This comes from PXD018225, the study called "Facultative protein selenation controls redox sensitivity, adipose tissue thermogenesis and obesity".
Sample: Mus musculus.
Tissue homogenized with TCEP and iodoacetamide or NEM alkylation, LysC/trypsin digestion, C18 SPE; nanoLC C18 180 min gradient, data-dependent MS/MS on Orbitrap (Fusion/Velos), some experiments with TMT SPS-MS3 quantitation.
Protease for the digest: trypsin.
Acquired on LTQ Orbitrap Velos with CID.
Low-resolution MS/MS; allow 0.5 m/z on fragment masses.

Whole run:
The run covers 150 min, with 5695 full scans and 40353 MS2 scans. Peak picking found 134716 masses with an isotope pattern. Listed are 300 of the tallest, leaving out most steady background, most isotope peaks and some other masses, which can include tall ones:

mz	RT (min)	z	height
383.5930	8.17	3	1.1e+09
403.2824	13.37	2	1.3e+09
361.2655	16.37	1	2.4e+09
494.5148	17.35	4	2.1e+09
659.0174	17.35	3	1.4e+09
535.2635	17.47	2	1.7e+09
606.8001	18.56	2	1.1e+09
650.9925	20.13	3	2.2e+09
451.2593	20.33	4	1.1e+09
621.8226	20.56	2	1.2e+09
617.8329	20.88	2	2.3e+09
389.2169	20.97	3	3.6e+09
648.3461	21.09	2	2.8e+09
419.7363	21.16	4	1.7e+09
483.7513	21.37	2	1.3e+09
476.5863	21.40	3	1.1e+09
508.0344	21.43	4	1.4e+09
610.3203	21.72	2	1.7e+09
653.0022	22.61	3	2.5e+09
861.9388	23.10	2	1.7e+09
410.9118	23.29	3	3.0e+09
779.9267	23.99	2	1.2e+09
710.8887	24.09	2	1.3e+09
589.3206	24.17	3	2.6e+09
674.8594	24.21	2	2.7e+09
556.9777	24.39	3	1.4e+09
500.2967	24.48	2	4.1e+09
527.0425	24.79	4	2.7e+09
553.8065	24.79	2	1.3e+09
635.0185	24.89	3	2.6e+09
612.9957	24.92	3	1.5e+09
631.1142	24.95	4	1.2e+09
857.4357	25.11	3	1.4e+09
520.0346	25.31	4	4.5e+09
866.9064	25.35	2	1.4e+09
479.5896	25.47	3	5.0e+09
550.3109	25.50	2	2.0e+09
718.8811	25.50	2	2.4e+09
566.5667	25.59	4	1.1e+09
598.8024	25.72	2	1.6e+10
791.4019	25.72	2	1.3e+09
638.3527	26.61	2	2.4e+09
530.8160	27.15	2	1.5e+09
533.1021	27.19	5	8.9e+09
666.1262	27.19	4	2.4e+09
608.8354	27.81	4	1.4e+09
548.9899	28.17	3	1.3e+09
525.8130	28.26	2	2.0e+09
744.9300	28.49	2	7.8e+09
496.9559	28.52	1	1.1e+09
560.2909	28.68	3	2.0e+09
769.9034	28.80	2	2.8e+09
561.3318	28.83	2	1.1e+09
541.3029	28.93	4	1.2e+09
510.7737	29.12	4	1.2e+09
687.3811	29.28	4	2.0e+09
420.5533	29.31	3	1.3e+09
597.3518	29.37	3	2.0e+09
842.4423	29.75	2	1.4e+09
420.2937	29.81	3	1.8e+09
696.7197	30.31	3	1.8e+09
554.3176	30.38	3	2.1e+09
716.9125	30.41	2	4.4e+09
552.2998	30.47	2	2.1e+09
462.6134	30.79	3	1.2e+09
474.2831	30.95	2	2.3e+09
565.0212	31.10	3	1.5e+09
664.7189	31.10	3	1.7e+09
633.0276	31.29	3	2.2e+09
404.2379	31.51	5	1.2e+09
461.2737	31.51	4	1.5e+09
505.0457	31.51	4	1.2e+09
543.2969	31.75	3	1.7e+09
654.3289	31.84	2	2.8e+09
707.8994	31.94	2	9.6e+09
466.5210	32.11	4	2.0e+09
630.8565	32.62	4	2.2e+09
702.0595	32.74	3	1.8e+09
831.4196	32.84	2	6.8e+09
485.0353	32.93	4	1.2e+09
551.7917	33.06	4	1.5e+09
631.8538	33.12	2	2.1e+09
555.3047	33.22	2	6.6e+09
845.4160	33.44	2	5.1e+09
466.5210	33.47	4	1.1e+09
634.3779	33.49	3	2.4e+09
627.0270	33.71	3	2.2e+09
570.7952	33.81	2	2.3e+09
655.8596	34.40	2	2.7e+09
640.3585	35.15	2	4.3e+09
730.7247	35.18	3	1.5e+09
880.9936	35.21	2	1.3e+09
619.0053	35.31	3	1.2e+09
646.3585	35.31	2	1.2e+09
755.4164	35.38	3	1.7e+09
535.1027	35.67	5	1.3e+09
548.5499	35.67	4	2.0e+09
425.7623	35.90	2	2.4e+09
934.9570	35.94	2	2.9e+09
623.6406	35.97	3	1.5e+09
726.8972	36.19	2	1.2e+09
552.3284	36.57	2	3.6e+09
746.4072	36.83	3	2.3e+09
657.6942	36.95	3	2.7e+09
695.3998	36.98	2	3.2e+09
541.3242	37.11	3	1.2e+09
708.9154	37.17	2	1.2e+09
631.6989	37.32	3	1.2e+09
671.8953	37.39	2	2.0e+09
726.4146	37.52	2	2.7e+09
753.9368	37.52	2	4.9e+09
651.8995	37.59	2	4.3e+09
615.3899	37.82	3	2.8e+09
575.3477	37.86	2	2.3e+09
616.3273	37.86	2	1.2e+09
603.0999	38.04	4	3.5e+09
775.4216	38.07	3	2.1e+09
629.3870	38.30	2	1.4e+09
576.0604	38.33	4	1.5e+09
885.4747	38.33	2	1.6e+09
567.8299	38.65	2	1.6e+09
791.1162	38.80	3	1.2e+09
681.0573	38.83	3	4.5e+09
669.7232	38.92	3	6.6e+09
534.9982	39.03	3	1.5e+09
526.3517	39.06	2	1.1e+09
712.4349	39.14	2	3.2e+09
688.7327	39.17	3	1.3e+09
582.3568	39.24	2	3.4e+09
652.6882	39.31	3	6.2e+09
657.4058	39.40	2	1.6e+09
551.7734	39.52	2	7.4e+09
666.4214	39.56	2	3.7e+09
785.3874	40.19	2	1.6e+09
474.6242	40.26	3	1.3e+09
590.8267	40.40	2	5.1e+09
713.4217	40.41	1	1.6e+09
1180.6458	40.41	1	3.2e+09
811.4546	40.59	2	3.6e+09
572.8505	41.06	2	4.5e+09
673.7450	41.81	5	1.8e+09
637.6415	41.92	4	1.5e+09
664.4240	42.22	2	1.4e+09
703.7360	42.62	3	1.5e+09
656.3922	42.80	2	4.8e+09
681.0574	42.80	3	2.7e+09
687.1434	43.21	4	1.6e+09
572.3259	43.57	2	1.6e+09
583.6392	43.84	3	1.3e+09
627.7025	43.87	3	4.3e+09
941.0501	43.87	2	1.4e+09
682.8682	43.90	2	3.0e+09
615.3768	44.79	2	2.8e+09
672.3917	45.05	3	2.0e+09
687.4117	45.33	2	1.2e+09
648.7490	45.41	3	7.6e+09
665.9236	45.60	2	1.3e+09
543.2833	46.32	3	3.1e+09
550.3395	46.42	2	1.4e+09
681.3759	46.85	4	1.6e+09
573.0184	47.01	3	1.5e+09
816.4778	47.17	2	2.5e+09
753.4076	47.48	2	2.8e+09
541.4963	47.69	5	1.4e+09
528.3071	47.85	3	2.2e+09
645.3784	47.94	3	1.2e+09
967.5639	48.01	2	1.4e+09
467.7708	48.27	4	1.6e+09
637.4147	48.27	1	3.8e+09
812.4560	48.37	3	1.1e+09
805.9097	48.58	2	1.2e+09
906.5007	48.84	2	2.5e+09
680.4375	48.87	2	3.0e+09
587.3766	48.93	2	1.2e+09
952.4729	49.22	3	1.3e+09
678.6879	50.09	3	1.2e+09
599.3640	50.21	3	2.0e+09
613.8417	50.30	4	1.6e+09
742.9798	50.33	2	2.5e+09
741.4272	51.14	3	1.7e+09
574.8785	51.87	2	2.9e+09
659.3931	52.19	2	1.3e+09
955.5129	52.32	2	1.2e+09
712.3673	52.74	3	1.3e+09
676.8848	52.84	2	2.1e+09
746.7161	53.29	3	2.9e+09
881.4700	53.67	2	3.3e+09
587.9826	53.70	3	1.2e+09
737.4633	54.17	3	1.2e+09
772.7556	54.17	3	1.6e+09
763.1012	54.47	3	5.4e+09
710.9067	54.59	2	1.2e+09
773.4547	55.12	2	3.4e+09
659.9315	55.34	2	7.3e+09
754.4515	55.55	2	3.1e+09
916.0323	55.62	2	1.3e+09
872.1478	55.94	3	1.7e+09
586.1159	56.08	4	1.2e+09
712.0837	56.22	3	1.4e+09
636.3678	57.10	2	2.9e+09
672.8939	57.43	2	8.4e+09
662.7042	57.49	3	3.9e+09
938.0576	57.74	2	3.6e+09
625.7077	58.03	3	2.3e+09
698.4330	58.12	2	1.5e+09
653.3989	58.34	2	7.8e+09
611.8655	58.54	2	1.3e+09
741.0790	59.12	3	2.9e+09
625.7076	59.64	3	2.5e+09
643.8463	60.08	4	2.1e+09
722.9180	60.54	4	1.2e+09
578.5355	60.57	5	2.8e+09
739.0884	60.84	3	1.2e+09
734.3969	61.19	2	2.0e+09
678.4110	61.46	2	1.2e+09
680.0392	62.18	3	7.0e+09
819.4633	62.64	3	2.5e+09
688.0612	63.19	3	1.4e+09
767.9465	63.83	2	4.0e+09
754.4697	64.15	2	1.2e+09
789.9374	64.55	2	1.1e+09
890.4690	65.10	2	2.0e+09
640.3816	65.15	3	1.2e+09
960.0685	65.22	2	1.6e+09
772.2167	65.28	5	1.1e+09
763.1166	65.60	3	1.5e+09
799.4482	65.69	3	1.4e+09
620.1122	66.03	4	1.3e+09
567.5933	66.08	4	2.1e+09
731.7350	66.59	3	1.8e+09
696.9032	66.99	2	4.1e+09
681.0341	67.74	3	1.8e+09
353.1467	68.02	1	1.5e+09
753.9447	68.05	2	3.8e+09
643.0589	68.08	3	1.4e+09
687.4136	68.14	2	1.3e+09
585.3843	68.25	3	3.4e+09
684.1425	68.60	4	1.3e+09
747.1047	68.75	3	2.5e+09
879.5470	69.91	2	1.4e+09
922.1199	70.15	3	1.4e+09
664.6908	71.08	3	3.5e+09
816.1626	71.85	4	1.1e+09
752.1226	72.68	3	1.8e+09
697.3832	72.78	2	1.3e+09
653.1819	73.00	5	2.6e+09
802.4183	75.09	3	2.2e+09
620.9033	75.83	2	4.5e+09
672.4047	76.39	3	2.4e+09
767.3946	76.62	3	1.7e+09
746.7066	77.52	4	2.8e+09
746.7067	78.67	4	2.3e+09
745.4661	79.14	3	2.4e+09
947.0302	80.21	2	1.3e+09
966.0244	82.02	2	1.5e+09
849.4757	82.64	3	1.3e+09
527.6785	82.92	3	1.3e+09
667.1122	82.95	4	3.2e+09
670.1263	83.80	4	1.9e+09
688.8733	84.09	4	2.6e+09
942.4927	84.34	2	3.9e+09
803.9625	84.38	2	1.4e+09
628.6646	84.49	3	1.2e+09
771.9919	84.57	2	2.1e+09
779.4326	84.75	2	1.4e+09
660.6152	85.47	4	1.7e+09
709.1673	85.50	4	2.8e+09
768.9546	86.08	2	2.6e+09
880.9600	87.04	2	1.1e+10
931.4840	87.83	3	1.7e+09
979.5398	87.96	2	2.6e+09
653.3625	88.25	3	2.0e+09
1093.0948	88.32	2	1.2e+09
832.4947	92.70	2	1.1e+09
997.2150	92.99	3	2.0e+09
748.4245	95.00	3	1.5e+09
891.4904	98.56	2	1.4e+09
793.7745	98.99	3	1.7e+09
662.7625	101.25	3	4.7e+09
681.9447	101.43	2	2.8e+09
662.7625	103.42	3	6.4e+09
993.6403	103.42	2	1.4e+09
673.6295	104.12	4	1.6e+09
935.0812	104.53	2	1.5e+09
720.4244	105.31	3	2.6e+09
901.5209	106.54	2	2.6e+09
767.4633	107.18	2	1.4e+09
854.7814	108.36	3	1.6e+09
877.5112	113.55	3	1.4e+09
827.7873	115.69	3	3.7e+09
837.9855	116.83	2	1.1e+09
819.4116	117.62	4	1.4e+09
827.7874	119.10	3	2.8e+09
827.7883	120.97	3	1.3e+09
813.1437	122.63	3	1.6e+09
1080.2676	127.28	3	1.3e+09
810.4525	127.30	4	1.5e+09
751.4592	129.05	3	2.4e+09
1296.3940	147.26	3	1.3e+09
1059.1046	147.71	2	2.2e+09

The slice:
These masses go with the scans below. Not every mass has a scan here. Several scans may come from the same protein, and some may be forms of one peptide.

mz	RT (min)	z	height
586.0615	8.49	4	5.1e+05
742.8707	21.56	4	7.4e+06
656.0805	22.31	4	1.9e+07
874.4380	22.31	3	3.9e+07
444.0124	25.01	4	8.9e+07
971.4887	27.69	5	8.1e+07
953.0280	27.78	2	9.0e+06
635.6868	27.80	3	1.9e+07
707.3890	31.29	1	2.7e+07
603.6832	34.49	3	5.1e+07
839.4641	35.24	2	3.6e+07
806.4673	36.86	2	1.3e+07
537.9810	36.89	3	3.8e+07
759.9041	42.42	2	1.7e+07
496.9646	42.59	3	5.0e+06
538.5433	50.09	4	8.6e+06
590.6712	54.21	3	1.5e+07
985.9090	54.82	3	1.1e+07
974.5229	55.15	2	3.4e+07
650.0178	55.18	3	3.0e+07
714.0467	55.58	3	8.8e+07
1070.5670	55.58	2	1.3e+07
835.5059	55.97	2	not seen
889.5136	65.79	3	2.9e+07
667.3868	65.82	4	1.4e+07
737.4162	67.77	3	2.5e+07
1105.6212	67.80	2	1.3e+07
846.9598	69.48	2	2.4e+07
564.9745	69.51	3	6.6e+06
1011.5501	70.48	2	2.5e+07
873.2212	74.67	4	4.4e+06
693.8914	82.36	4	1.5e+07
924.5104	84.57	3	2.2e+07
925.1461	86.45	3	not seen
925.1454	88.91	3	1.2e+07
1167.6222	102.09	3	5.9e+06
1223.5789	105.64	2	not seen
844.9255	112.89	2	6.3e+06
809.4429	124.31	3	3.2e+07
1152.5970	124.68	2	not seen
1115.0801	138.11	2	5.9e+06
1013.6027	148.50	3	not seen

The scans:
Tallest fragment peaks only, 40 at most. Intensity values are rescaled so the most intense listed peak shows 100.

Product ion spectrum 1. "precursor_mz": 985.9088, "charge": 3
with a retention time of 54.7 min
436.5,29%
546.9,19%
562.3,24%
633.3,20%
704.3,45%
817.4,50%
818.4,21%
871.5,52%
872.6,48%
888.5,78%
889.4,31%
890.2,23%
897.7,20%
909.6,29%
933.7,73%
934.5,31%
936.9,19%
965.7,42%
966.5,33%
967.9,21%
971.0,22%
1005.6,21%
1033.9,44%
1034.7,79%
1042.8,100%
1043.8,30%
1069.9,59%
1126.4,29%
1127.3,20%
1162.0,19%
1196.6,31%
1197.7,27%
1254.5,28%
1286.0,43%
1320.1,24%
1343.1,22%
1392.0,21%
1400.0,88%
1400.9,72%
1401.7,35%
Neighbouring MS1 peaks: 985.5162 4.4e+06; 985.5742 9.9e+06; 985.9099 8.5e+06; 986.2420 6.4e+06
Interpretation: [+229.1629]-SMGGAAIAPPTSLVEK[+229.1629]DK[+229.1629]ELPR with an M+1 precursor (0.90)
Peak identities: 871.5 (y(5)), 436.5 (y(5)++), 936.9 (y(12)++), 1033.9 (y(14)++), 1069.9 (y(15)++), 1126.4 (y(16)++), 1162.0 (y(17)++), 1254.5 (y(20)++), 1320.1 (y(21)++), 562.3 (b(4)), 633.3 (b(5)), 704.3 (b(6)), 817.4 (b(7)), 888.5 (b(8)), 1042.8 (b(17)++), 1286.0 (b(19)++), 818.4 (b(7) 13C), 889.4 (b(8) 13C)

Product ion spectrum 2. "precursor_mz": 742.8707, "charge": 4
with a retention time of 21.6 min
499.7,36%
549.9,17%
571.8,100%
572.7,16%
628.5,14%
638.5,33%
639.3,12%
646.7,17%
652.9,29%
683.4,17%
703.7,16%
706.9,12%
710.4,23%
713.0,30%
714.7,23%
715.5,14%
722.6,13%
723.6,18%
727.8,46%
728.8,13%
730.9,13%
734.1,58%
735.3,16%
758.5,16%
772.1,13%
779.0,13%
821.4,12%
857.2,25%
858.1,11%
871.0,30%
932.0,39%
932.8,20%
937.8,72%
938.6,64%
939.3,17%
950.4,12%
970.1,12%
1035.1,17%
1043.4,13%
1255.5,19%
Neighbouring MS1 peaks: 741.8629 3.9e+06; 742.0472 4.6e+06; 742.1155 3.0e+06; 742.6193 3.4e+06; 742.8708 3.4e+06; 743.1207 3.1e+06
Interpretation: [+229.1629]-QMQEHEQDSELREQMSGYK[+229.1629]R with an M+1 precursor (0.98)
Peak identities: 549.9 (y(7)++), 499.7 (y(10)+++), 857.2 (y(12)++), 571.8 (y(12)+++), 652.9 (y(14)+++), 1043.4 (y(15)++), 1255.5 (b(8)), 628.5 (b(8)++), 758.5 (b(17)+++), 932.0 (b(19)+++), 871.0 (b(12)++ or y(19)+++)

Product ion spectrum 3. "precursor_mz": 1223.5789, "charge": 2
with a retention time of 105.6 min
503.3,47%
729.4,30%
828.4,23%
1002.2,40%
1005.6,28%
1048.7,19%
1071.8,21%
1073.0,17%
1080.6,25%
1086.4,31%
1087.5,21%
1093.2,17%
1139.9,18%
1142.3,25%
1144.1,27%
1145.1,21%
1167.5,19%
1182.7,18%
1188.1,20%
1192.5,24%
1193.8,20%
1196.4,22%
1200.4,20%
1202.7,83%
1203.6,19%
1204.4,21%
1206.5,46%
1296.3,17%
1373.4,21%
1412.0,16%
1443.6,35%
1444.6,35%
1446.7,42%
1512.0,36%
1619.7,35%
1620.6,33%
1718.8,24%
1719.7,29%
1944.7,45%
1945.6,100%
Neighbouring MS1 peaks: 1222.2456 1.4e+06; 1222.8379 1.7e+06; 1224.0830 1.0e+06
Interpretation: [+229.1629]-GSEPEVSC[+125.0477]C[+125.0477]APWFQSALR (0.60)
Peak identities: 1080.6 (y(17)++), 503.3 (b(3)), 729.4 (b(5)), 828.4 (b(6))

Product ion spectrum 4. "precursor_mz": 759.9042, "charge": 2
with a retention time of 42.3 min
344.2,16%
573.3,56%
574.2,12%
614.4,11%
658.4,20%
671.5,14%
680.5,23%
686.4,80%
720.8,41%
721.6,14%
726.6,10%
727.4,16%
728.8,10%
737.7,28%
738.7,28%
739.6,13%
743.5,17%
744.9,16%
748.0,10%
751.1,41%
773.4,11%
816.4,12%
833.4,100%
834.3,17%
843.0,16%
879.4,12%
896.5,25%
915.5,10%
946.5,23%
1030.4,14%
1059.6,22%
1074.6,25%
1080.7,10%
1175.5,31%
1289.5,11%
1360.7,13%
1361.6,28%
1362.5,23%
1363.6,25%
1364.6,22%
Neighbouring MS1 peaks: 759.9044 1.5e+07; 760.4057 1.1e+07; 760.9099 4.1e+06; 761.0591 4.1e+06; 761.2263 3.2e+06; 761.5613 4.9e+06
Interpretation: [+229.1629]-NTQIPLYC[+125.0477]GR (0.99)
Peak identities: 833.4 (y(6)), 946.5 (y(7)), 1074.6 (y(8)), 1175.5 (y(9)), 344.2 (b(1)), 573.3 (b(3)), 686.4 (b(4)), 896.5 (b(6)), 1059.6 (b(7)), 816.4 (y(6)-NH3), 658.4 (a(4)), 751.1 (precursor-H2O++), 574.2 (b(3) 13C), 834.3 (y(6) 13C)

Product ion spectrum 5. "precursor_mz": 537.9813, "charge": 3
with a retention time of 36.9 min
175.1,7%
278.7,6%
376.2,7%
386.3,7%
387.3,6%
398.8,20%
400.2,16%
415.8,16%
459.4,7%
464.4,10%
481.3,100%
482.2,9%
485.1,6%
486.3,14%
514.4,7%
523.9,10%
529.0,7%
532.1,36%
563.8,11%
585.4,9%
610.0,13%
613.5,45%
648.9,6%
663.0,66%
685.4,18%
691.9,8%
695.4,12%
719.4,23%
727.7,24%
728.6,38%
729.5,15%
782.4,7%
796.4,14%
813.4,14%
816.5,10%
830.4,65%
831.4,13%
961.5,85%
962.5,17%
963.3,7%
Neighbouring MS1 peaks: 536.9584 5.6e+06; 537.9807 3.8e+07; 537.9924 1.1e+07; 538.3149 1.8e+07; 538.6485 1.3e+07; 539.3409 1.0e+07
Interpretation: [+229.1629]-IGRNEC[+125.0477]VVVIR (0.99)
Peak identities: 175.1 (y(1)), 486.3 (y(4)), 585.4 (y(5)), 813.4 (y(6)), 529.0 (y(8)++), 278.7 (b(3)++), 514.4 (b(6)++), 563.8 (b(7)++), 613.5 (b(8)++), 663.0 (b(9)++), 719.4 (b(10)++), 796.4 (y(6)-NH3), 782.4 (b(5)-NH3), 400.2 (b(2) or b(5)++), 532.1 (precursor-H2O+++)

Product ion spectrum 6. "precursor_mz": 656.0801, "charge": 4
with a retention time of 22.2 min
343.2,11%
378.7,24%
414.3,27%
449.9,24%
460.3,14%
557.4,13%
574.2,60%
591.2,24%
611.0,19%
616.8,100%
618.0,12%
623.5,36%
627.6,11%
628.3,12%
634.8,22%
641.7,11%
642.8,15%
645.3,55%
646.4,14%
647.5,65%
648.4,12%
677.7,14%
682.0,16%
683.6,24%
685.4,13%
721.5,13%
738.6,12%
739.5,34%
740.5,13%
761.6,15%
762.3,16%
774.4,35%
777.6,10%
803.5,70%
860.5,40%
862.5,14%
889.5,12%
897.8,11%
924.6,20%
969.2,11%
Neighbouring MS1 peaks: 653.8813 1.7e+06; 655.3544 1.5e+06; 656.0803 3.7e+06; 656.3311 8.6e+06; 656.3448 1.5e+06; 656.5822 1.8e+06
Interpretation: [+229.1629]-DVLQAAAAQHQDQNQEANGEVR (0.99)
Peak identities: 460.3 (y(4)), 574.2 (y(5)), 645.3 (y(6)), 774.4 (y(7)), 862.5 (y(15)++), 969.2 (y(18)++), 557.4 (b(3)), 685.4 (b(4)), 682.0 (b(11)++), 739.5 (b(12)++), 803.5 (b(13)++), 860.5 (b(14)++), 628.3 (y(6)-NH3), 924.6 (b(15)++ or y(17)-H2O++), 646.4 (y(6) 13C)

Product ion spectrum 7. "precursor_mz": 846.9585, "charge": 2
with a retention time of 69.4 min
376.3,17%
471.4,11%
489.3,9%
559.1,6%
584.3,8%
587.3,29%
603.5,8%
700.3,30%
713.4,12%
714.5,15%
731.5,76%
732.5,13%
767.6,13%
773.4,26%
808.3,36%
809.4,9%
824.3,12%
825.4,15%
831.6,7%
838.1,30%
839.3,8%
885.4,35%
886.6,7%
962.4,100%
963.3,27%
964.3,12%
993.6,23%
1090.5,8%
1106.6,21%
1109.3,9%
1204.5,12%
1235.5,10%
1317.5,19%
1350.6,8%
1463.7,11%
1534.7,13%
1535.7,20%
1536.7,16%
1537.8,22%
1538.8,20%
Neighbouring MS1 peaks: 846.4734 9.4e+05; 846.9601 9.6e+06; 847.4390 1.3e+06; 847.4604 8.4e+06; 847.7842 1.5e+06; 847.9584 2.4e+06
Interpretation: [+229.1629]-C[+125.0477]ELFDQNLK[+229.1629] (0.99)
Peak identities: 376.3 (y(1)), 489.3 (y(2)), 603.5 (y(3)), 731.5 (y(4)), 993.6 (y(6)), 1106.6 (y(7)), 1235.5 (y(8)), 587.3 (b(2)), 700.3 (b(3)), 962.4 (b(5)), 1090.5 (b(6)), 1204.5 (b(7)), 1317.5 (b(8)), 471.4 (y(2)-H2O), 713.4 (y(4)-H2O), 714.5 (y(4)-NH3), 559.1 (a(2)), 838.1 (precursor-H2O++), 732.5 (y(4) 13C), 963.3 (b(5) 13C)

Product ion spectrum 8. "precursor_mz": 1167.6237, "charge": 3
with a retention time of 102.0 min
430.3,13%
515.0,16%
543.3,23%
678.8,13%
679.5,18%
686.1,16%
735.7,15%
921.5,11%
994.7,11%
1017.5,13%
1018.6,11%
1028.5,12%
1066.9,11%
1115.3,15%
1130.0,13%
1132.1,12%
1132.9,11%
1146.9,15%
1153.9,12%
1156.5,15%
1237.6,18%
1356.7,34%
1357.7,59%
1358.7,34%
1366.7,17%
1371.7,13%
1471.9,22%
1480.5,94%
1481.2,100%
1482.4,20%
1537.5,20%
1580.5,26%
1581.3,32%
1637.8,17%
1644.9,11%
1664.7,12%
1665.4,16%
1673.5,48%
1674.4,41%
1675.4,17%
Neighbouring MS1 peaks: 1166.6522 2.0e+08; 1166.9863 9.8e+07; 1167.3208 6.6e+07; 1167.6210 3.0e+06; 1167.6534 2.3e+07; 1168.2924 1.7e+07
Interpretation: [+229.1629]-LSLPMQETQLC[+125.0477]STASSLPLEK[+229.1629]EEQVR (0.90)
Peak identities: 1017.5 (y(6)), 1356.7 (y(9)), 678.8 (y(9)++), 735.7 (y(10)++), 1237.6 (y(19)++), 430.3 (b(2)), 543.3 (b(3)), 1028.5 (b(7)), 686.1 (b(10)++)

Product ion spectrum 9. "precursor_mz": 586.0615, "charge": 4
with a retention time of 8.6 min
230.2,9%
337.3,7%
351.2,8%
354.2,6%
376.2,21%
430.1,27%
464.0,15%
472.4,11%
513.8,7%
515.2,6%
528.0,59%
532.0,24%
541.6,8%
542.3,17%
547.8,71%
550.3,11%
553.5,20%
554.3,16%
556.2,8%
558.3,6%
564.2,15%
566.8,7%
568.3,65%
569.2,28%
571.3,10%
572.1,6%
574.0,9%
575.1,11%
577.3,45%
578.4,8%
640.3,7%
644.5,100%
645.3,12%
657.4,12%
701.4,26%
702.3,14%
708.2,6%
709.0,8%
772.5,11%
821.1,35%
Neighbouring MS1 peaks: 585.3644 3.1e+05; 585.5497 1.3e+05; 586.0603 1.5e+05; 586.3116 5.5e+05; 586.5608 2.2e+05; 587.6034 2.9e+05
Interpretation: [+229.1629]-HNGYPQQPQPSPAQRPGPR (0.90)
Peak identities: 532.0 (y(10)++), 644.5 (y(12)++), 430.1 (y(12)+++), 821.1 (y(15)++), 547.8 (y(15)+++), 701.4 (b(4)), 351.2 (b(4)++), 464.0 (b(6)++), 528.0 (b(7)++), 640.3 (b(9)++), 702.3 (b(4) 13C)

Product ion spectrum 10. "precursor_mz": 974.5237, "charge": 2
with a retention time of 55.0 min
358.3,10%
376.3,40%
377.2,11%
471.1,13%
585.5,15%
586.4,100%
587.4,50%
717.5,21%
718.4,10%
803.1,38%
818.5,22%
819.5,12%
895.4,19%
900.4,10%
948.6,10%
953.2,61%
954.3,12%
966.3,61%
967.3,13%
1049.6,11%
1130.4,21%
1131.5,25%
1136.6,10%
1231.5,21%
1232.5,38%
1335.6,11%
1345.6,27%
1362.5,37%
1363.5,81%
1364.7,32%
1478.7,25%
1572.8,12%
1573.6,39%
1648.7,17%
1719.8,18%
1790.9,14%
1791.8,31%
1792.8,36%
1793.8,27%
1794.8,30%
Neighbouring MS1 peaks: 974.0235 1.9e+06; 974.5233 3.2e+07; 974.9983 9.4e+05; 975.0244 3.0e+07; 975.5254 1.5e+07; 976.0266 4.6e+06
Interpretation: [+229.1629]-AGLNC[+125.0477]STETMPIK[+229.1629] (0.99)
Peak identities: 376.3 (y(1)), 586.4 (y(3)), 717.5 (y(4)), 818.5 (y(5)), 1363.5 (y(9)), 471.1 (b(3)), 585.5 (b(4)), 900.4 (b(6)), 1130.4 (b(8)), 1231.5 (b(9)), 1362.5 (b(10)), 358.3 (b(2) or y(1)-H2O), 1345.6 (b(10)-NH3 or y(9)-H2O), 1572.8 (b(12) or y(11)-H2O), 966.3 (precursor-NH3++), 377.2 (y(1) 13C), 587.4 (y(3) 13C), 718.4 (y(4) 13C), 819.5 (y(5) 13C), 1364.7 (y(9) 13C)

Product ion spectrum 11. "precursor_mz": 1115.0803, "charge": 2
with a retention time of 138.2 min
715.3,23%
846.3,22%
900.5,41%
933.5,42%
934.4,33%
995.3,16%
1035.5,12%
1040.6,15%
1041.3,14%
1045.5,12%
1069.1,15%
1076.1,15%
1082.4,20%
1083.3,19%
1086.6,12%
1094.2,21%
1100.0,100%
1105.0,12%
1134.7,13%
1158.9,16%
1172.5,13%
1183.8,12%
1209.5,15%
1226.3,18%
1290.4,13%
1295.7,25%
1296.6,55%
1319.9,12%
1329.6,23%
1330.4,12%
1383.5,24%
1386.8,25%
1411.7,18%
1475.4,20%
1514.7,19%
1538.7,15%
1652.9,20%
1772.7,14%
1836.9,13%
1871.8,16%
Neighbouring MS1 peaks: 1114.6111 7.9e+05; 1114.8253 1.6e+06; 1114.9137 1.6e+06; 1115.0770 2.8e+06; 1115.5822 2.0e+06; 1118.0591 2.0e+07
Interpretation: [+229.1629]-QVEEMSPALDLLC[+125.0477]SAIR (0.90)
Peak identities: 900.5 (y(7)), 1296.6 (y(11)), 1383.5 (y(12)), 1514.7 (y(13)), 1772.7 (y(15)), 1871.8 (y(16)), 715.3 (b(4)), 846.3 (b(5)), 933.5 (b(6)), 1329.6 (b(10)), 1538.7 (b(12)-NH3), 1330.4 (b(10) 13C)

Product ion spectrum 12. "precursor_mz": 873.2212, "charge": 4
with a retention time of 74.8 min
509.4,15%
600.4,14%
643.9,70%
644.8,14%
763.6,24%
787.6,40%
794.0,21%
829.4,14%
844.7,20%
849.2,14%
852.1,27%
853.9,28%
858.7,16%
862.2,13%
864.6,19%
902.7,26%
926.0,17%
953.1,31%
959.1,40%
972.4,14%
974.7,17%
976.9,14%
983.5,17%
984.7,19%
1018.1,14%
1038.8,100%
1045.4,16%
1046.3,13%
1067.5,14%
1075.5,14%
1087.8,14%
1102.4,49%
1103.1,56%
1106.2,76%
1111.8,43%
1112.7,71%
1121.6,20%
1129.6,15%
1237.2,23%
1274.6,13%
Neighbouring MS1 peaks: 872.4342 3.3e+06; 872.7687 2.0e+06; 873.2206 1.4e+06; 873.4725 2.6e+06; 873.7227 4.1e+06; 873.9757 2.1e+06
Interpretation: [+229.1629]-FPWK[+229.1629]PGDAIDESDVNEGVVTVK[+229.1629]EDR (0.90)
Peak identities: 1075.5 (y(7)), 787.6 (y(12)++), 953.1 (y(15)++), 1102.4 (y(18)++), 1237.2 (y(21)++), 1038.8 (y(24)+++), 509.4 (b(4)++), 643.9 (b(7)++), 959.1 (b(13)++), 1106.2 (b(24)+++)

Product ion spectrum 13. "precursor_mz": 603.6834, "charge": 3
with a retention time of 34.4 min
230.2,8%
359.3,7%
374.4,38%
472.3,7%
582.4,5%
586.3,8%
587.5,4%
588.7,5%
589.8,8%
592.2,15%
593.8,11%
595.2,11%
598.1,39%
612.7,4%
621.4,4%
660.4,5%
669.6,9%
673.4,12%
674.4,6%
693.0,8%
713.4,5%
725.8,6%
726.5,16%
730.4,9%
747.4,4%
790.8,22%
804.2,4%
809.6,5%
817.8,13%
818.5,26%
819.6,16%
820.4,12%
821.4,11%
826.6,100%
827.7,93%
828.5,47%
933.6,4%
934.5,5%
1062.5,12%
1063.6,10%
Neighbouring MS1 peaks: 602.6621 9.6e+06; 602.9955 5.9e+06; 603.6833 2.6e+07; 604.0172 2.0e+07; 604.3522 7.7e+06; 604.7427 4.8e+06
Interpretation: [+229.1629]-ELNSFLESQK[+229.1629]R (0.99)
Peak identities: 660.4 (y(3)), 747.4 (y(4)), 374.4 (y(4)++), 669.6 (y(9)++), 725.8 (y(10)++), 359.3 (b(1)), 472.3 (b(2)), 586.3 (b(3)), 673.4 (b(4)), 933.6 (b(6)), 1062.5 (b(7)), 817.8 (b(10)++), 730.4 (y(4)-NH3), 674.4 (b(4) 13C)

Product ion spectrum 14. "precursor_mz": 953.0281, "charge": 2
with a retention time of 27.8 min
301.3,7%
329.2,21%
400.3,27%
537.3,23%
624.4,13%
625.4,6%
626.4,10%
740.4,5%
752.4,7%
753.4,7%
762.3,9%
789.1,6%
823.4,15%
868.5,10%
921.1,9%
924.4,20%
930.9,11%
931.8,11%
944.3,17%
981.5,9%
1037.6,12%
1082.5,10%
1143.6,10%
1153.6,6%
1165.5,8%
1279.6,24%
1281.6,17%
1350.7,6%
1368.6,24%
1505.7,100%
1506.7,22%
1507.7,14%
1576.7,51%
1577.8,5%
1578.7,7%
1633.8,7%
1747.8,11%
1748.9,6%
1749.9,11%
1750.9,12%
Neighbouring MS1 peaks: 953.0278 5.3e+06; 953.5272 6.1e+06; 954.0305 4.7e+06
Interpretation: [+229.1629]-VAPENQLTAQSPPAPR (0.99)
Peak identities: 537.3 (y(5)), 624.4 (y(6)), 752.4 (y(7)), 823.4 (y(8)), 924.4 (y(9)), 1037.6 (y(10)), 1165.5 (y(11)), 1279.6 (y(12)), 1505.7 (y(14)), 753.4 (y(14)++), 1576.7 (y(15)), 789.1 (y(15)++), 329.2 (b(1)), 400.3 (b(2)), 626.4 (b(4)), 740.4 (b(5)), 868.5 (b(6)), 981.5 (b(7)), 1082.5 (b(8)), 1153.6 (b(9)), 1281.6 (b(10)), 1368.6 (b(11)), 1633.8 (b(14)), 1350.7 (b(11)-H2O), 301.3 (a(1)), 944.3 (precursor-H2O++), 625.4 (y(6) 13C), 1506.7 (y(14) 13C), 1577.8 (y(15) 13C)

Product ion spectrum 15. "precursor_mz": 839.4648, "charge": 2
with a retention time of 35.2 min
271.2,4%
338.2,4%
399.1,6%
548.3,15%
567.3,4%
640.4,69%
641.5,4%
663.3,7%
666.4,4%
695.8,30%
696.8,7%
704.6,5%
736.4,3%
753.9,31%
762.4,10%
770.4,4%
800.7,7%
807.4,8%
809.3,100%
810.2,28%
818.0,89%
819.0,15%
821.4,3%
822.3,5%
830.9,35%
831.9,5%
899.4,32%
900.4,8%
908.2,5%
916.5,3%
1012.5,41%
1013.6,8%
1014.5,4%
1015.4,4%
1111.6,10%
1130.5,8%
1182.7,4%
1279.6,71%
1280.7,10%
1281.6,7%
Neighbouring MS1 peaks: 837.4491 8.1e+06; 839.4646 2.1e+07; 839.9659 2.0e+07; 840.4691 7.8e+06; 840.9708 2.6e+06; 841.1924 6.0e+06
Interpretation: [+229.1629]-LHSFVSDDIFLR (0.85)
Peak identities: 548.3 (y(4)), 663.3 (y(5)), 1111.6 (y(9)), 567.3 (b(3)), 1130.5 (b(8)), 695.8 (b(10)++), 271.2 (y(2)-NH3), 830.9 (precursor-H2O++)

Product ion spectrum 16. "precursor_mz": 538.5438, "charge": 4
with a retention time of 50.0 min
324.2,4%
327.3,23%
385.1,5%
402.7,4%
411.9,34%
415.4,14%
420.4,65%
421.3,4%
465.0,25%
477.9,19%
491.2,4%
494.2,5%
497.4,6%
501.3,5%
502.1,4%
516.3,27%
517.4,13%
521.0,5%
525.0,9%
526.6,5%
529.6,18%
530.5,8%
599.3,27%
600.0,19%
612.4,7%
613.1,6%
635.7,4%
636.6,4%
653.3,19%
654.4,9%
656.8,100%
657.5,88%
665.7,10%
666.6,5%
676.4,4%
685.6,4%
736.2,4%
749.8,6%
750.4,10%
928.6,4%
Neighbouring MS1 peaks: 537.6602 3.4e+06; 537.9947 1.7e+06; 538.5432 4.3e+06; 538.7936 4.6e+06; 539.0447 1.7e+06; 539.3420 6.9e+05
Interpretation: [+229.1629]-K[+229.1629]IEVPGDDWHC[+125.0477]LR (0.99)
Peak identities: 516.3 (y(3)), 653.3 (y(4)), 327.3 (y(4)++), 420.4 (y(5)++), 477.9 (y(6)++), 612.4 (y(9)++), 415.4 (b(3)++), 928.6 (b(4)), 465.0 (b(4)++), 599.3 (b(7)++), 656.8 (b(8)++), 654.4 (y(4) 13C)

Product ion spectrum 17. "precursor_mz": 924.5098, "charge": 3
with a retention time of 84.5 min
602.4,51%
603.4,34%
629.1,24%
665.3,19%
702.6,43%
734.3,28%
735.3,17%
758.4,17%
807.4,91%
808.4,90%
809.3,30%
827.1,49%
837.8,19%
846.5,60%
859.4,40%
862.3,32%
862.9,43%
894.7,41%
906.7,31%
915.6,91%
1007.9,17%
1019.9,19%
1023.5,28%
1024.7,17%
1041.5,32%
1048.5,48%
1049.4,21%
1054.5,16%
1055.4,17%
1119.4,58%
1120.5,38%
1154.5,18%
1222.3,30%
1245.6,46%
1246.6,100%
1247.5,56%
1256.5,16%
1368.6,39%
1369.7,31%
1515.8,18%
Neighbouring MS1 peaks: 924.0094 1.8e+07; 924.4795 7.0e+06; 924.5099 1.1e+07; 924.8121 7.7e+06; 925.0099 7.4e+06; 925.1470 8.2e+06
Interpretation: [+229.1629]-VVNSETPVVVDFHAQRVPAPQPR (0.90)
Peak identities: 665.3 (y(6)), 1048.5 (y(9)), 1119.4 (y(10)), 1256.5 (y(11)), 702.6 (y(12)++), 1007.9 (y(18)++), 1222.3 (y(22)++), 1055.4 (b(8)), 1154.5 (b(9)), 1368.6 (b(11)), 1515.8 (b(12)), 827.1 (b(13)++), 862.9 (b(14)++), 1054.5 (b(17)++), 629.1 (y(11)++ or b(4)), 758.4 (b(12)++ or b(5)), 859.4 (b(6) or y(15)++), 1049.4 (y(9) 13C), 1120.5 (y(10) 13C), 1369.7 (b(11) 13C)

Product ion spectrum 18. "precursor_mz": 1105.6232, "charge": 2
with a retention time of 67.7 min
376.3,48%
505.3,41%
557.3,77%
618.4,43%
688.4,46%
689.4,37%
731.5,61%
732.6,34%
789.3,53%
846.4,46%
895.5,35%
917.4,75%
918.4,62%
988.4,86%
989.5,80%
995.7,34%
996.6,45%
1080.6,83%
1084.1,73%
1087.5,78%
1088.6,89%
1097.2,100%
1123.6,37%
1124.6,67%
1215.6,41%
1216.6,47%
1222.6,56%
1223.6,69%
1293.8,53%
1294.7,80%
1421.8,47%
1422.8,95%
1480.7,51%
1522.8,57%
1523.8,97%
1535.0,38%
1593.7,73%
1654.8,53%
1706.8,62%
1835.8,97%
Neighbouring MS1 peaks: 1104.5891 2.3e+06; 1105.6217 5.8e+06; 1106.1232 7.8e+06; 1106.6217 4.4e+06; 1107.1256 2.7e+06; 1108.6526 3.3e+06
Interpretation: [+229.1629]-AQQMTGAAVQTYLLEK[+229.1629] (0.99)
Peak identities: 376.3 (y(1)), 505.3 (y(2)), 618.4 (y(3)), 731.5 (y(4)), 995.7 (y(6)), 1123.6 (y(7)), 1222.6 (y(8)), 1293.8 (y(9)), 1421.8 (y(11)), 1522.8 (y(12)), 557.3 (b(3)), 688.4 (b(4)), 789.3 (b(5)), 846.4 (b(6)), 917.4 (b(7)), 988.4 (b(8)), 1087.5 (b(9)), 1215.6 (b(10)), 732.6 (y(4) 13C)

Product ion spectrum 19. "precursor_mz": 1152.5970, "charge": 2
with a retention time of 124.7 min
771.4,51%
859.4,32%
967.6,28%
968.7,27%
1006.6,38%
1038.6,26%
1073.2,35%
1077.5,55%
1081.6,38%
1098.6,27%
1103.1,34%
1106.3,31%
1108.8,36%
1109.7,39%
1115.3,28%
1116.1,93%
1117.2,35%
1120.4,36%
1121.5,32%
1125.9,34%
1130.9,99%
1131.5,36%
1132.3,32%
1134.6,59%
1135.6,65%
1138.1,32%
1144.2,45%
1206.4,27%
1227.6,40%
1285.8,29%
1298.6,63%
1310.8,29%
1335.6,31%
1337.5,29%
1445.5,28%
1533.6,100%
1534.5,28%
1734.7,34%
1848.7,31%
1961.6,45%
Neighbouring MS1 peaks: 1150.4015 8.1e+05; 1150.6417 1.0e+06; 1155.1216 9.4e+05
Interpretation: [+229.1629]-ILNSNPVMEAFGNAC[+125.0477]TLR (0.99)
Peak identities: 859.4 (y(7)), 1006.6 (y(8)), 1077.5 (y(9)), 1206.4 (y(10)), 1337.5 (y(11)), 1533.6 (y(13)), 1734.7 (y(15)), 1848.7 (y(16)), 771.4 (b(5)), 967.6 (b(7)), 1098.6 (b(8)), 1227.6 (b(9)), 1298.6 (b(10)), 1445.5 (b(11)), 1534.5 (y(13) 13C)

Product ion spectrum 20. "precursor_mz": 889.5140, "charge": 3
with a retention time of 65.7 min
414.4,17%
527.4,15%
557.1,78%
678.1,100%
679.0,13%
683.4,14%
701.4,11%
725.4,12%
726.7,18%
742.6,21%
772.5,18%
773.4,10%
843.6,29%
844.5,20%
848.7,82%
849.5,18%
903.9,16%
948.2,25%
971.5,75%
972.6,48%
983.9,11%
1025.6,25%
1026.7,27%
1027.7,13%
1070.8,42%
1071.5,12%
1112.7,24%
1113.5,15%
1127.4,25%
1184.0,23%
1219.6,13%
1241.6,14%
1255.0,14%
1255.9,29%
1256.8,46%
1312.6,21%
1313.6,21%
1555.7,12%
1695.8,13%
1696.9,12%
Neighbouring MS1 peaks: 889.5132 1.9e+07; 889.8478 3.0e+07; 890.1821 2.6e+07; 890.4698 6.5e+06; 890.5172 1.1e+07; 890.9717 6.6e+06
Interpretation: [+229.1629]-ALLSSAAQPEDLESPSVPLRK[+229.1629] (0.99)
Peak identities: 742.6 (y(4)), 1025.6 (y(7)), 1112.7 (y(8)), 557.1 (y(8)++), 1241.6 (y(9)), 678.1 (y(10)++), 1695.8 (y(13)), 848.7 (y(13)++), 948.2 (y(15)++), 983.9 (y(16)++), 1070.8 (y(18)++), 1127.4 (y(19)++), 1184.0 (y(20)++), 414.4 (b(2)), 527.4 (b(3)), 701.4 (b(5)), 772.5 (b(6)), 843.6 (b(7)), 971.5 (b(8)), 725.4 (y(4)-NH3), 683.4 (b(5)-H2O), 773.4 (b(6) 13C), 844.5 (b(7) 13C), 972.6 (b(8) 13C), 1113.5 (y(8) 13C), 1696.9 (y(13) 13C)

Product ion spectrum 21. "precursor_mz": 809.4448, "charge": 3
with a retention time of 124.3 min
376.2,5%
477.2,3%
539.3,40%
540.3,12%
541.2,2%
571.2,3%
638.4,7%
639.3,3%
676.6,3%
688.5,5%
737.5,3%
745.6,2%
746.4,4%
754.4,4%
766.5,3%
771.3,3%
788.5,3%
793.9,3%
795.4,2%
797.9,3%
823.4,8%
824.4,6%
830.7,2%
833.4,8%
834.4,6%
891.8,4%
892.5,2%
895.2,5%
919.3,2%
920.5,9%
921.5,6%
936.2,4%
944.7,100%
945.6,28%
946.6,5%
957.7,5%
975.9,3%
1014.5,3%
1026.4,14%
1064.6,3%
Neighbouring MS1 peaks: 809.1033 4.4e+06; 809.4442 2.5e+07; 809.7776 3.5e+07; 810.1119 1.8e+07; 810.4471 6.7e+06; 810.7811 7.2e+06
Interpretation: [+229.1629]-LEFDVSPLNMDIGQVYK[+229.1629] (0.99)
Peak identities: 376.2 (y(1)), 539.3 (y(2)), 638.4 (y(3)), 766.5 (y(4)), 823.4 (y(5)), 833.4 (b(5)), 920.5 (b(6)), 944.7 (b(15)++), 1026.4 (b(16)++), 892.5 (a(6)), 540.3 (y(2) 13C), 639.3 (y(3) 13C), 921.5 (b(6) 13C)

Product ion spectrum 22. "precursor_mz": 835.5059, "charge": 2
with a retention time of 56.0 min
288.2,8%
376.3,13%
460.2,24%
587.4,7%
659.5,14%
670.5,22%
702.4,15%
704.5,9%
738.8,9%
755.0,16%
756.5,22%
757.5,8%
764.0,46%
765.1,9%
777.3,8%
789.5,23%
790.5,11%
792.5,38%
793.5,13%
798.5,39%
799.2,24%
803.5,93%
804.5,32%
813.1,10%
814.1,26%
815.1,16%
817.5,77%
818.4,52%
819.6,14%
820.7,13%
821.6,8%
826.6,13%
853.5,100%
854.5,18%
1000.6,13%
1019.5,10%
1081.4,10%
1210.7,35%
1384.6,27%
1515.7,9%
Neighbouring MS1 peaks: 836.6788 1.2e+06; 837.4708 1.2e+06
Interpretation: [+229.1629]-TEPLFPPPSVK[+229.1629] (0.99)
Peak identities: 376.3 (y(1)), 659.5 (y(4)), 756.5 (y(5)), 853.5 (y(6)), 1000.6 (y(7)), 1210.7 (y(9)), 460.2 (b(2)), 670.5 (b(4)), 817.5 (b(5)), 789.5 (a(5)), 826.6 (precursor-H2O++), 757.5 (y(5) 13C), 818.4 (b(5) 13C), 854.5 (y(6) 13C)

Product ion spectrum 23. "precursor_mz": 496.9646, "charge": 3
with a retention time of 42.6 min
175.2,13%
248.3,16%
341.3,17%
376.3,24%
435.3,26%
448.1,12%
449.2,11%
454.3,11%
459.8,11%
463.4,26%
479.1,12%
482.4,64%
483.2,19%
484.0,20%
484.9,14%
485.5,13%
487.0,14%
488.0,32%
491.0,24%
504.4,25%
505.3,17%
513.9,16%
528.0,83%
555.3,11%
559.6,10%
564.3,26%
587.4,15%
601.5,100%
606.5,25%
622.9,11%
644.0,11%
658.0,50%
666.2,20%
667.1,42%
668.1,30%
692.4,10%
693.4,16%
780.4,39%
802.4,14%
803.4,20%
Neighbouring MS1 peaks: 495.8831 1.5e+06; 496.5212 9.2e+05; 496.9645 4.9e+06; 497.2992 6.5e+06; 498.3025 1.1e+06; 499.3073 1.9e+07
Interpretation: [+229.1629]-RIPLSEEFLR (0.99)
Peak identities: 175.2 (y(1)), 435.3 (y(3)), 564.3 (y(4)), 693.4 (y(5)), 780.4 (y(6)), 463.4 (b(6)++), 528.0 (b(7)++), 601.5 (b(8)++), 658.0 (b(9)++), 482.4 (b(2)-NH3), 692.4 (b(4)-NH3), 491.0 (precursor-H2O+++), 483.2 (b(2)-NH3 13C)

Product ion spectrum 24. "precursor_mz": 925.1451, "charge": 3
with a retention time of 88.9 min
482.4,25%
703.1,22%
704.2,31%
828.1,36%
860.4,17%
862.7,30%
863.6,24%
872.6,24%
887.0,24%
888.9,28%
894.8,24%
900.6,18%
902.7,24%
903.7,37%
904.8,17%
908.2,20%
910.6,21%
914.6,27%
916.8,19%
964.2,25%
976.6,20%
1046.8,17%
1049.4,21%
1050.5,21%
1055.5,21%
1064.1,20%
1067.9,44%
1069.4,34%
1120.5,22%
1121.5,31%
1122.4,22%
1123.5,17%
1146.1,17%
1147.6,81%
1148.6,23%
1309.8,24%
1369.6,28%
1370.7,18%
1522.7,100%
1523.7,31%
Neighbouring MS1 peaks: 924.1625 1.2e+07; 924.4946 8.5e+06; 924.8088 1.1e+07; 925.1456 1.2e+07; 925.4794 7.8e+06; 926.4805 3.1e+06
Interpretation: no confident match

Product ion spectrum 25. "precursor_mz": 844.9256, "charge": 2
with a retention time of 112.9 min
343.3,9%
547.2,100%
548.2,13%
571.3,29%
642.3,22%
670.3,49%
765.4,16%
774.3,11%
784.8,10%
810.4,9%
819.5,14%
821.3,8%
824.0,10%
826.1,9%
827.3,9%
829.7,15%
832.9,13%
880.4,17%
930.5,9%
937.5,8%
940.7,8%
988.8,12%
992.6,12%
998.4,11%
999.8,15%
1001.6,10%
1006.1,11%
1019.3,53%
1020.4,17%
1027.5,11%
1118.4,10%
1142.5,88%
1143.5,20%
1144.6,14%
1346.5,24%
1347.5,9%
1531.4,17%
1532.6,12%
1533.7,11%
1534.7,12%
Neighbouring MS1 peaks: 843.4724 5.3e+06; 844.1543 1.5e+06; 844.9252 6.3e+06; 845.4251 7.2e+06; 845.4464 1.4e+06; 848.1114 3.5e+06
Interpretation: [+229.1629]-LC[+125.0477]VPLFDGSC[+125.0477]R (0.99)
Peak identities: 547.2 (y(4)), 1019.3 (y(8)), 1118.4 (y(9)), 1346.5 (y(10)), 343.3 (b(1)), 571.3 (b(2)), 670.3 (b(3)), 880.4 (b(5)), 1027.5 (b(6)), 1142.5 (b(7)), 642.3 (a(3)), 548.2 (y(4) 13C), 1020.4 (y(8) 13C), 1143.5 (b(7) 13C), 1347.5 (y(10) 13C)

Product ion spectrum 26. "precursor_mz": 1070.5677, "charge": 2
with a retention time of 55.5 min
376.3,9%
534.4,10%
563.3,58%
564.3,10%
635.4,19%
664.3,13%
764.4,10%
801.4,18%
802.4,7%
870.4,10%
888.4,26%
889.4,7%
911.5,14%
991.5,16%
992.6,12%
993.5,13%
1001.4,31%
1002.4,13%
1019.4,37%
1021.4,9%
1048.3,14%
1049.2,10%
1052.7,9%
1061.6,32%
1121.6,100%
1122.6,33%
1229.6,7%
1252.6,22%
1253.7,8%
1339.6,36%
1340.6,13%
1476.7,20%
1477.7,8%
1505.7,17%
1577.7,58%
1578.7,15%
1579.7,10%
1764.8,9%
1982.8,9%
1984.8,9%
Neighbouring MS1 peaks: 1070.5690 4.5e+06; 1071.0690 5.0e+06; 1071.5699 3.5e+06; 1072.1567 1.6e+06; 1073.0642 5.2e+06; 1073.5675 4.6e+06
Interpretation: [+229.1629]-FADTHSMPLFETSAK[+229.1629] (0.99)
Peak identities: 376.3 (y(1)), 534.4 (y(3)), 635.4 (y(4)), 764.4 (y(5)), 911.5 (y(6)), 1121.6 (y(8)), 1252.6 (y(9)), 1339.6 (y(10)), 1476.7 (y(11)), 1577.7 (y(12)), 563.3 (b(3)), 664.3 (b(4)), 801.4 (b(5)), 888.4 (b(6)), 1019.4 (b(7)), 1229.6 (b(9)), 1505.7 (b(11)), 1764.8 (b(14)), 870.4 (b(6)-H2O), 1001.4 (b(7)-H2O), 991.5 (a(7)), 1061.6 (precursor-H2O++), 564.3 (b(3) 13C), 802.4 (b(5) 13C), 889.4 (b(6) 13C), 1002.4 (b(7)-H2O 13C), 1122.6 (y(8) 13C), 1253.7 (y(9) 13C), 1340.6 (y(10) 13C), 1477.7 (y(11) 13C), 1578.7 (y(12) 13C)

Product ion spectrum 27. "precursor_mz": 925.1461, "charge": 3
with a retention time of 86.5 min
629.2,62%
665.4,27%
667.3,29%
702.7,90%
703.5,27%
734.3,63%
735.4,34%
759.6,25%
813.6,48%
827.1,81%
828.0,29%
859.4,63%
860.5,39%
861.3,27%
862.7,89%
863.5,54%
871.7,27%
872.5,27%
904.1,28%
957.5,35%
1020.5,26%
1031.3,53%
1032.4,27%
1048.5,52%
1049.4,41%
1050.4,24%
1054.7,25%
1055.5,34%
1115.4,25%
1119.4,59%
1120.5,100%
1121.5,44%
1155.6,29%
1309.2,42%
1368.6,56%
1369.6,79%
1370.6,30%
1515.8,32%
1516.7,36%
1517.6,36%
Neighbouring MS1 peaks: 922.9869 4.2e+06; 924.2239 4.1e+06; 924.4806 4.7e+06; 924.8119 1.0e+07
Interpretation: [+229.1629]-VVNSETPVVVDFHAQWCGPCK[+229.1629] (0.45)
Peak identities: 1050.4 (y(7)), 1121.5 (y(8)), 629.2 (b(4)), 859.4 (b(6)), 1055.5 (b(8)), 1368.6 (b(11)), 1515.8 (b(12)), 827.1 (b(13)++), 862.7 (b(14)++), 860.5 (b(6) 13C), 1516.7 (b(12) 13C)

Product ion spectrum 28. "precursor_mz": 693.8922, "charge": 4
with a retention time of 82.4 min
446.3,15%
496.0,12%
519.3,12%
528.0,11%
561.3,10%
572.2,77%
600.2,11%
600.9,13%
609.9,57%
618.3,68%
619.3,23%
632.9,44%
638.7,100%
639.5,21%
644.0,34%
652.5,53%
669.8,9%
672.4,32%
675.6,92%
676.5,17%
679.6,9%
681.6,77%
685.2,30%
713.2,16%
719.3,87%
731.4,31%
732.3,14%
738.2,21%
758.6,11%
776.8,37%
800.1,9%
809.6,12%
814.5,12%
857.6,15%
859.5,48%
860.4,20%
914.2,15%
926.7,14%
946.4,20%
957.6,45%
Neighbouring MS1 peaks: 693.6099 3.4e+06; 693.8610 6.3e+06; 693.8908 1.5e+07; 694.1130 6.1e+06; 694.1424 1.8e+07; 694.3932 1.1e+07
Interpretation: unknown

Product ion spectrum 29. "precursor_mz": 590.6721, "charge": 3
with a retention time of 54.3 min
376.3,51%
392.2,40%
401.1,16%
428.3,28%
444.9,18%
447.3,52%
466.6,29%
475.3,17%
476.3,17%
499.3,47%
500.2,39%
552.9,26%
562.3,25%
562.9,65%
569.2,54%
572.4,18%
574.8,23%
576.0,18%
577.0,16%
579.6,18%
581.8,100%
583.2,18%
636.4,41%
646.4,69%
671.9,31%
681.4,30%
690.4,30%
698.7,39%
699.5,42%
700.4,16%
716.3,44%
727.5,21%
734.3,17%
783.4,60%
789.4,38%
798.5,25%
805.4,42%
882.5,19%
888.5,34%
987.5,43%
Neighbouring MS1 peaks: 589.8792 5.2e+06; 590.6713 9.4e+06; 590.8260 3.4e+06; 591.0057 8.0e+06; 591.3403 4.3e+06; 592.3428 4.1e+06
Interpretation: [+229.1629]-EPSFVVVHFAGPVR (0.99)
Peak identities: 428.3 (y(4)), 499.3 (y(5)), 646.4 (y(6)), 783.4 (y(7)), 392.2 (y(7)++), 882.5 (y(8)), 690.4 (b(4)), 789.4 (b(5)), 888.5 (b(6)), 444.9 (b(6)++), 987.5 (b(7)), 562.9 (b(8)++), 636.4 (b(9)++), 671.9 (b(10)++), 798.5 (b(13)++)

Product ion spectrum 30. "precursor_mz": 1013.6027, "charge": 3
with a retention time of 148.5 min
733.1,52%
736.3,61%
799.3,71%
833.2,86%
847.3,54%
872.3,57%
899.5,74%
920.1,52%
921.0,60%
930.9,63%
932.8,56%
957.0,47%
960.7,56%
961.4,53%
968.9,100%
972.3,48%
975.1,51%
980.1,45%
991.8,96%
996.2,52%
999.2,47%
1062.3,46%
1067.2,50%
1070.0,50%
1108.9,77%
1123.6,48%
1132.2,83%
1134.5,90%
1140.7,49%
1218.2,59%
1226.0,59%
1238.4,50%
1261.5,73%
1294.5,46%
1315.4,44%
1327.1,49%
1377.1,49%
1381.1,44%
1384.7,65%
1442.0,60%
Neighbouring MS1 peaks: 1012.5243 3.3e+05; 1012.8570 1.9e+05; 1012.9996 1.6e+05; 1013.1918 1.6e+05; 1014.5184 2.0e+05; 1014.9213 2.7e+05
Interpretation: unknown

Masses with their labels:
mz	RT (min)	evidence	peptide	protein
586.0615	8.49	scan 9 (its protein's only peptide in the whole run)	[+229.1629]-HNGYPQQPQPSPAQRPGPR	Kif1c (rests on one peptide)
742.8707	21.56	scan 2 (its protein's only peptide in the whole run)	[+229.1629]-QMQEHEQDSELREQMSGYK[+229.1629]R with an M+1 precursor	Taok1 (rests on one peptide)
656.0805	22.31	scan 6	[+229.1629]-DVLQAAAAQHQDQNQEANGEVR	Golga3
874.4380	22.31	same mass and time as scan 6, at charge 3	[+229.1629]-DVLQAAAAQHQDQNQEANGEVR	Golga3
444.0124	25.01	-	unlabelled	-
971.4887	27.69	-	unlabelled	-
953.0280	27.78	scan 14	[+229.1629]-VAPENQLTAQSPPAPR	Ahctf1
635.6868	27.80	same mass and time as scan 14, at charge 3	[+229.1629]-VAPENQLTAQSPPAPR	Ahctf1
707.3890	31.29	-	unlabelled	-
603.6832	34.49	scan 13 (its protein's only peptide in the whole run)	[+229.1629]-ELNSFLESQK[+229.1629]R	Taok1 (rests on one peptide)
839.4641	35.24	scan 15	[+229.1629]-LHSFVSDDIFLR	Pygl
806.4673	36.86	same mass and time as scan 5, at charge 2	[+229.1629]-IGRNEC[+125.0477]VVVIR	Eif2s1
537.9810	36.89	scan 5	[+229.1629]-IGRNEC[+125.0477]VVVIR	Eif2s1
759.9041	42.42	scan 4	[+229.1629]-NTQIPLYC[+125.0477]GR	Myo19
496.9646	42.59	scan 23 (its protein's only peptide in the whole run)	[+229.1629]-RIPLSEEFLR	Aox1 (rests on one peptide)
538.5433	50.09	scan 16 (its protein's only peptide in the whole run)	[+229.1629]-K[+229.1629]IEVPGDDWHC[+125.0477]LR	Fhip1b (rests on one peptide)
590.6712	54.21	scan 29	[+229.1629]-EPSFVVVHFAGPVR	Myo19
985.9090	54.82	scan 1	[+229.1629]-SMGGAAIAPPTSLVEK[+229.1629]DK[+229.1629]ELPR with an M+1 precursor	Rbm17
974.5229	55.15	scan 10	[+229.1629]-AGLNC[+125.0477]STETMPIK[+229.1629]	Eif2s1
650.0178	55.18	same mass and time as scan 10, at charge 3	[+229.1629]-AGLNC[+125.0477]STETMPIK[+229.1629]	Eif2s1
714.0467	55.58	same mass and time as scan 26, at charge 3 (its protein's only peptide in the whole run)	[+229.1629]-FADTHSMPLFETSAK[+229.1629]	Rab33b (rests on one peptide)
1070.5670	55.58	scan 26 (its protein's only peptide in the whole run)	[+229.1629]-FADTHSMPLFETSAK[+229.1629]	Rab33b (rests on one peptide)
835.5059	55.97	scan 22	[+229.1629]-TEPLFPPPSVK[+229.1629]	Ahctf1
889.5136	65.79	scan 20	[+229.1629]-ALLSSAAQPEDLESPSVPLRK[+229.1629]	Spg11
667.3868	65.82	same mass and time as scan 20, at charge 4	[+229.1629]-ALLSSAAQPEDLESPSVPLRK[+229.1629]	Spg11
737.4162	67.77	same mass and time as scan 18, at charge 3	[+229.1629]-AQQMTGAAVQTYLLEK[+229.1629]	Myo19
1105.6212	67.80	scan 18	[+229.1629]-AQQMTGAAVQTYLLEK[+229.1629]	Myo19
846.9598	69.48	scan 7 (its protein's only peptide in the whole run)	[+229.1629]-C[+125.0477]ELFDQNLK[+229.1629]	Trappc4 (rests on one peptide)
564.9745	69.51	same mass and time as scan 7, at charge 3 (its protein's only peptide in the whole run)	[+229.1629]-C[+125.0477]ELFDQNLK[+229.1629]	Trappc4 (rests on one peptide)
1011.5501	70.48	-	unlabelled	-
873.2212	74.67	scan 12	[+229.1629]-FPWK[+229.1629]PGDAIDESDVNEGVVTVK[+229.1629]EDR	Spg11
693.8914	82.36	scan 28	unlabelled	-
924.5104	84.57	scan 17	[+229.1629]-VVNSETPVVVDFHAQRVPAPQPR	a variant or close relative of Txn2
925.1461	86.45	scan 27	[+229.1629]-VVNSETPVVVDFHAQWCGPCK[+229.1629] (only a guess)	Txn2, if the peptide is right
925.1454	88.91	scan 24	unlabelled	-
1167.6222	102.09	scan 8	[+229.1629]-LSLPMQETQLC[+125.0477]STASSLPLEK[+229.1629]EEQVR	Golga3
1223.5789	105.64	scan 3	[+229.1629]-GSEPEVSC[+125.0477]C[+125.0477]APWFQSALR (uncertain)	Spg11, if the peptide is right
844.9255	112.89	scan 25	[+229.1629]-LC[+125.0477]VPLFDGSC[+125.0477]R	Ahctf1
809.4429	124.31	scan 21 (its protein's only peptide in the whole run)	[+229.1629]-LEFDVSPLNMDIGQVYK[+229.1629]	Aasdhppt (rests on one peptide)
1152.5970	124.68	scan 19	[+229.1629]-ILNSNPVMEAFGNAC[+125.0477]TLR	Myo19
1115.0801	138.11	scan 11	[+229.1629]-QVEEMSPALDLLC[+125.0477]SAIR	Spg11
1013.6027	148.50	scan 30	unlabelled	-

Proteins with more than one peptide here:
- Scans 2 and 13: 2 peptides of Serine/threonine-protein kinase TAO1 (Taok1, Q5F2E8). These scans cover residues 450-469 and 547-557 of its 1001 residues.
- Scans 4, 18, 19 and 29: 4 peptides of Unconventional myosin-XIX (Myo19, Q5SV80). These scans cover residues 172-189, 207-222, 524-537 and 731-740 of its 963 residues.
- Scans 5 and 10: 2 peptides of Eukaryotic translation initiation factor 2 subunit 1 (Eif2s1, Q6ZWX6). These scans cover residues 65-75 and 214-226 of its 315 residues.
- Scans 6 and 8: 2 peptides of Golgin subfamily A member 3 (Golga3, P55937). These scans cover residues 126-151 and 359-380 of its 1487 residues.
- Scans 11, 12 and 20: 3 peptides of Spatacsin (Spg11, Q3UHA3). These scans cover residues 572-588, 650-674 and 1919-1939 of its 2430 residues. Scan 3 may belong here too.
- Scans 14, 22 and 25: 3 peptides of Protein ELYS (Ahctf1, Q8CJF7). These scans cover residues 601-611, 1782-1797 and 2091-2101 of its 2243 residues.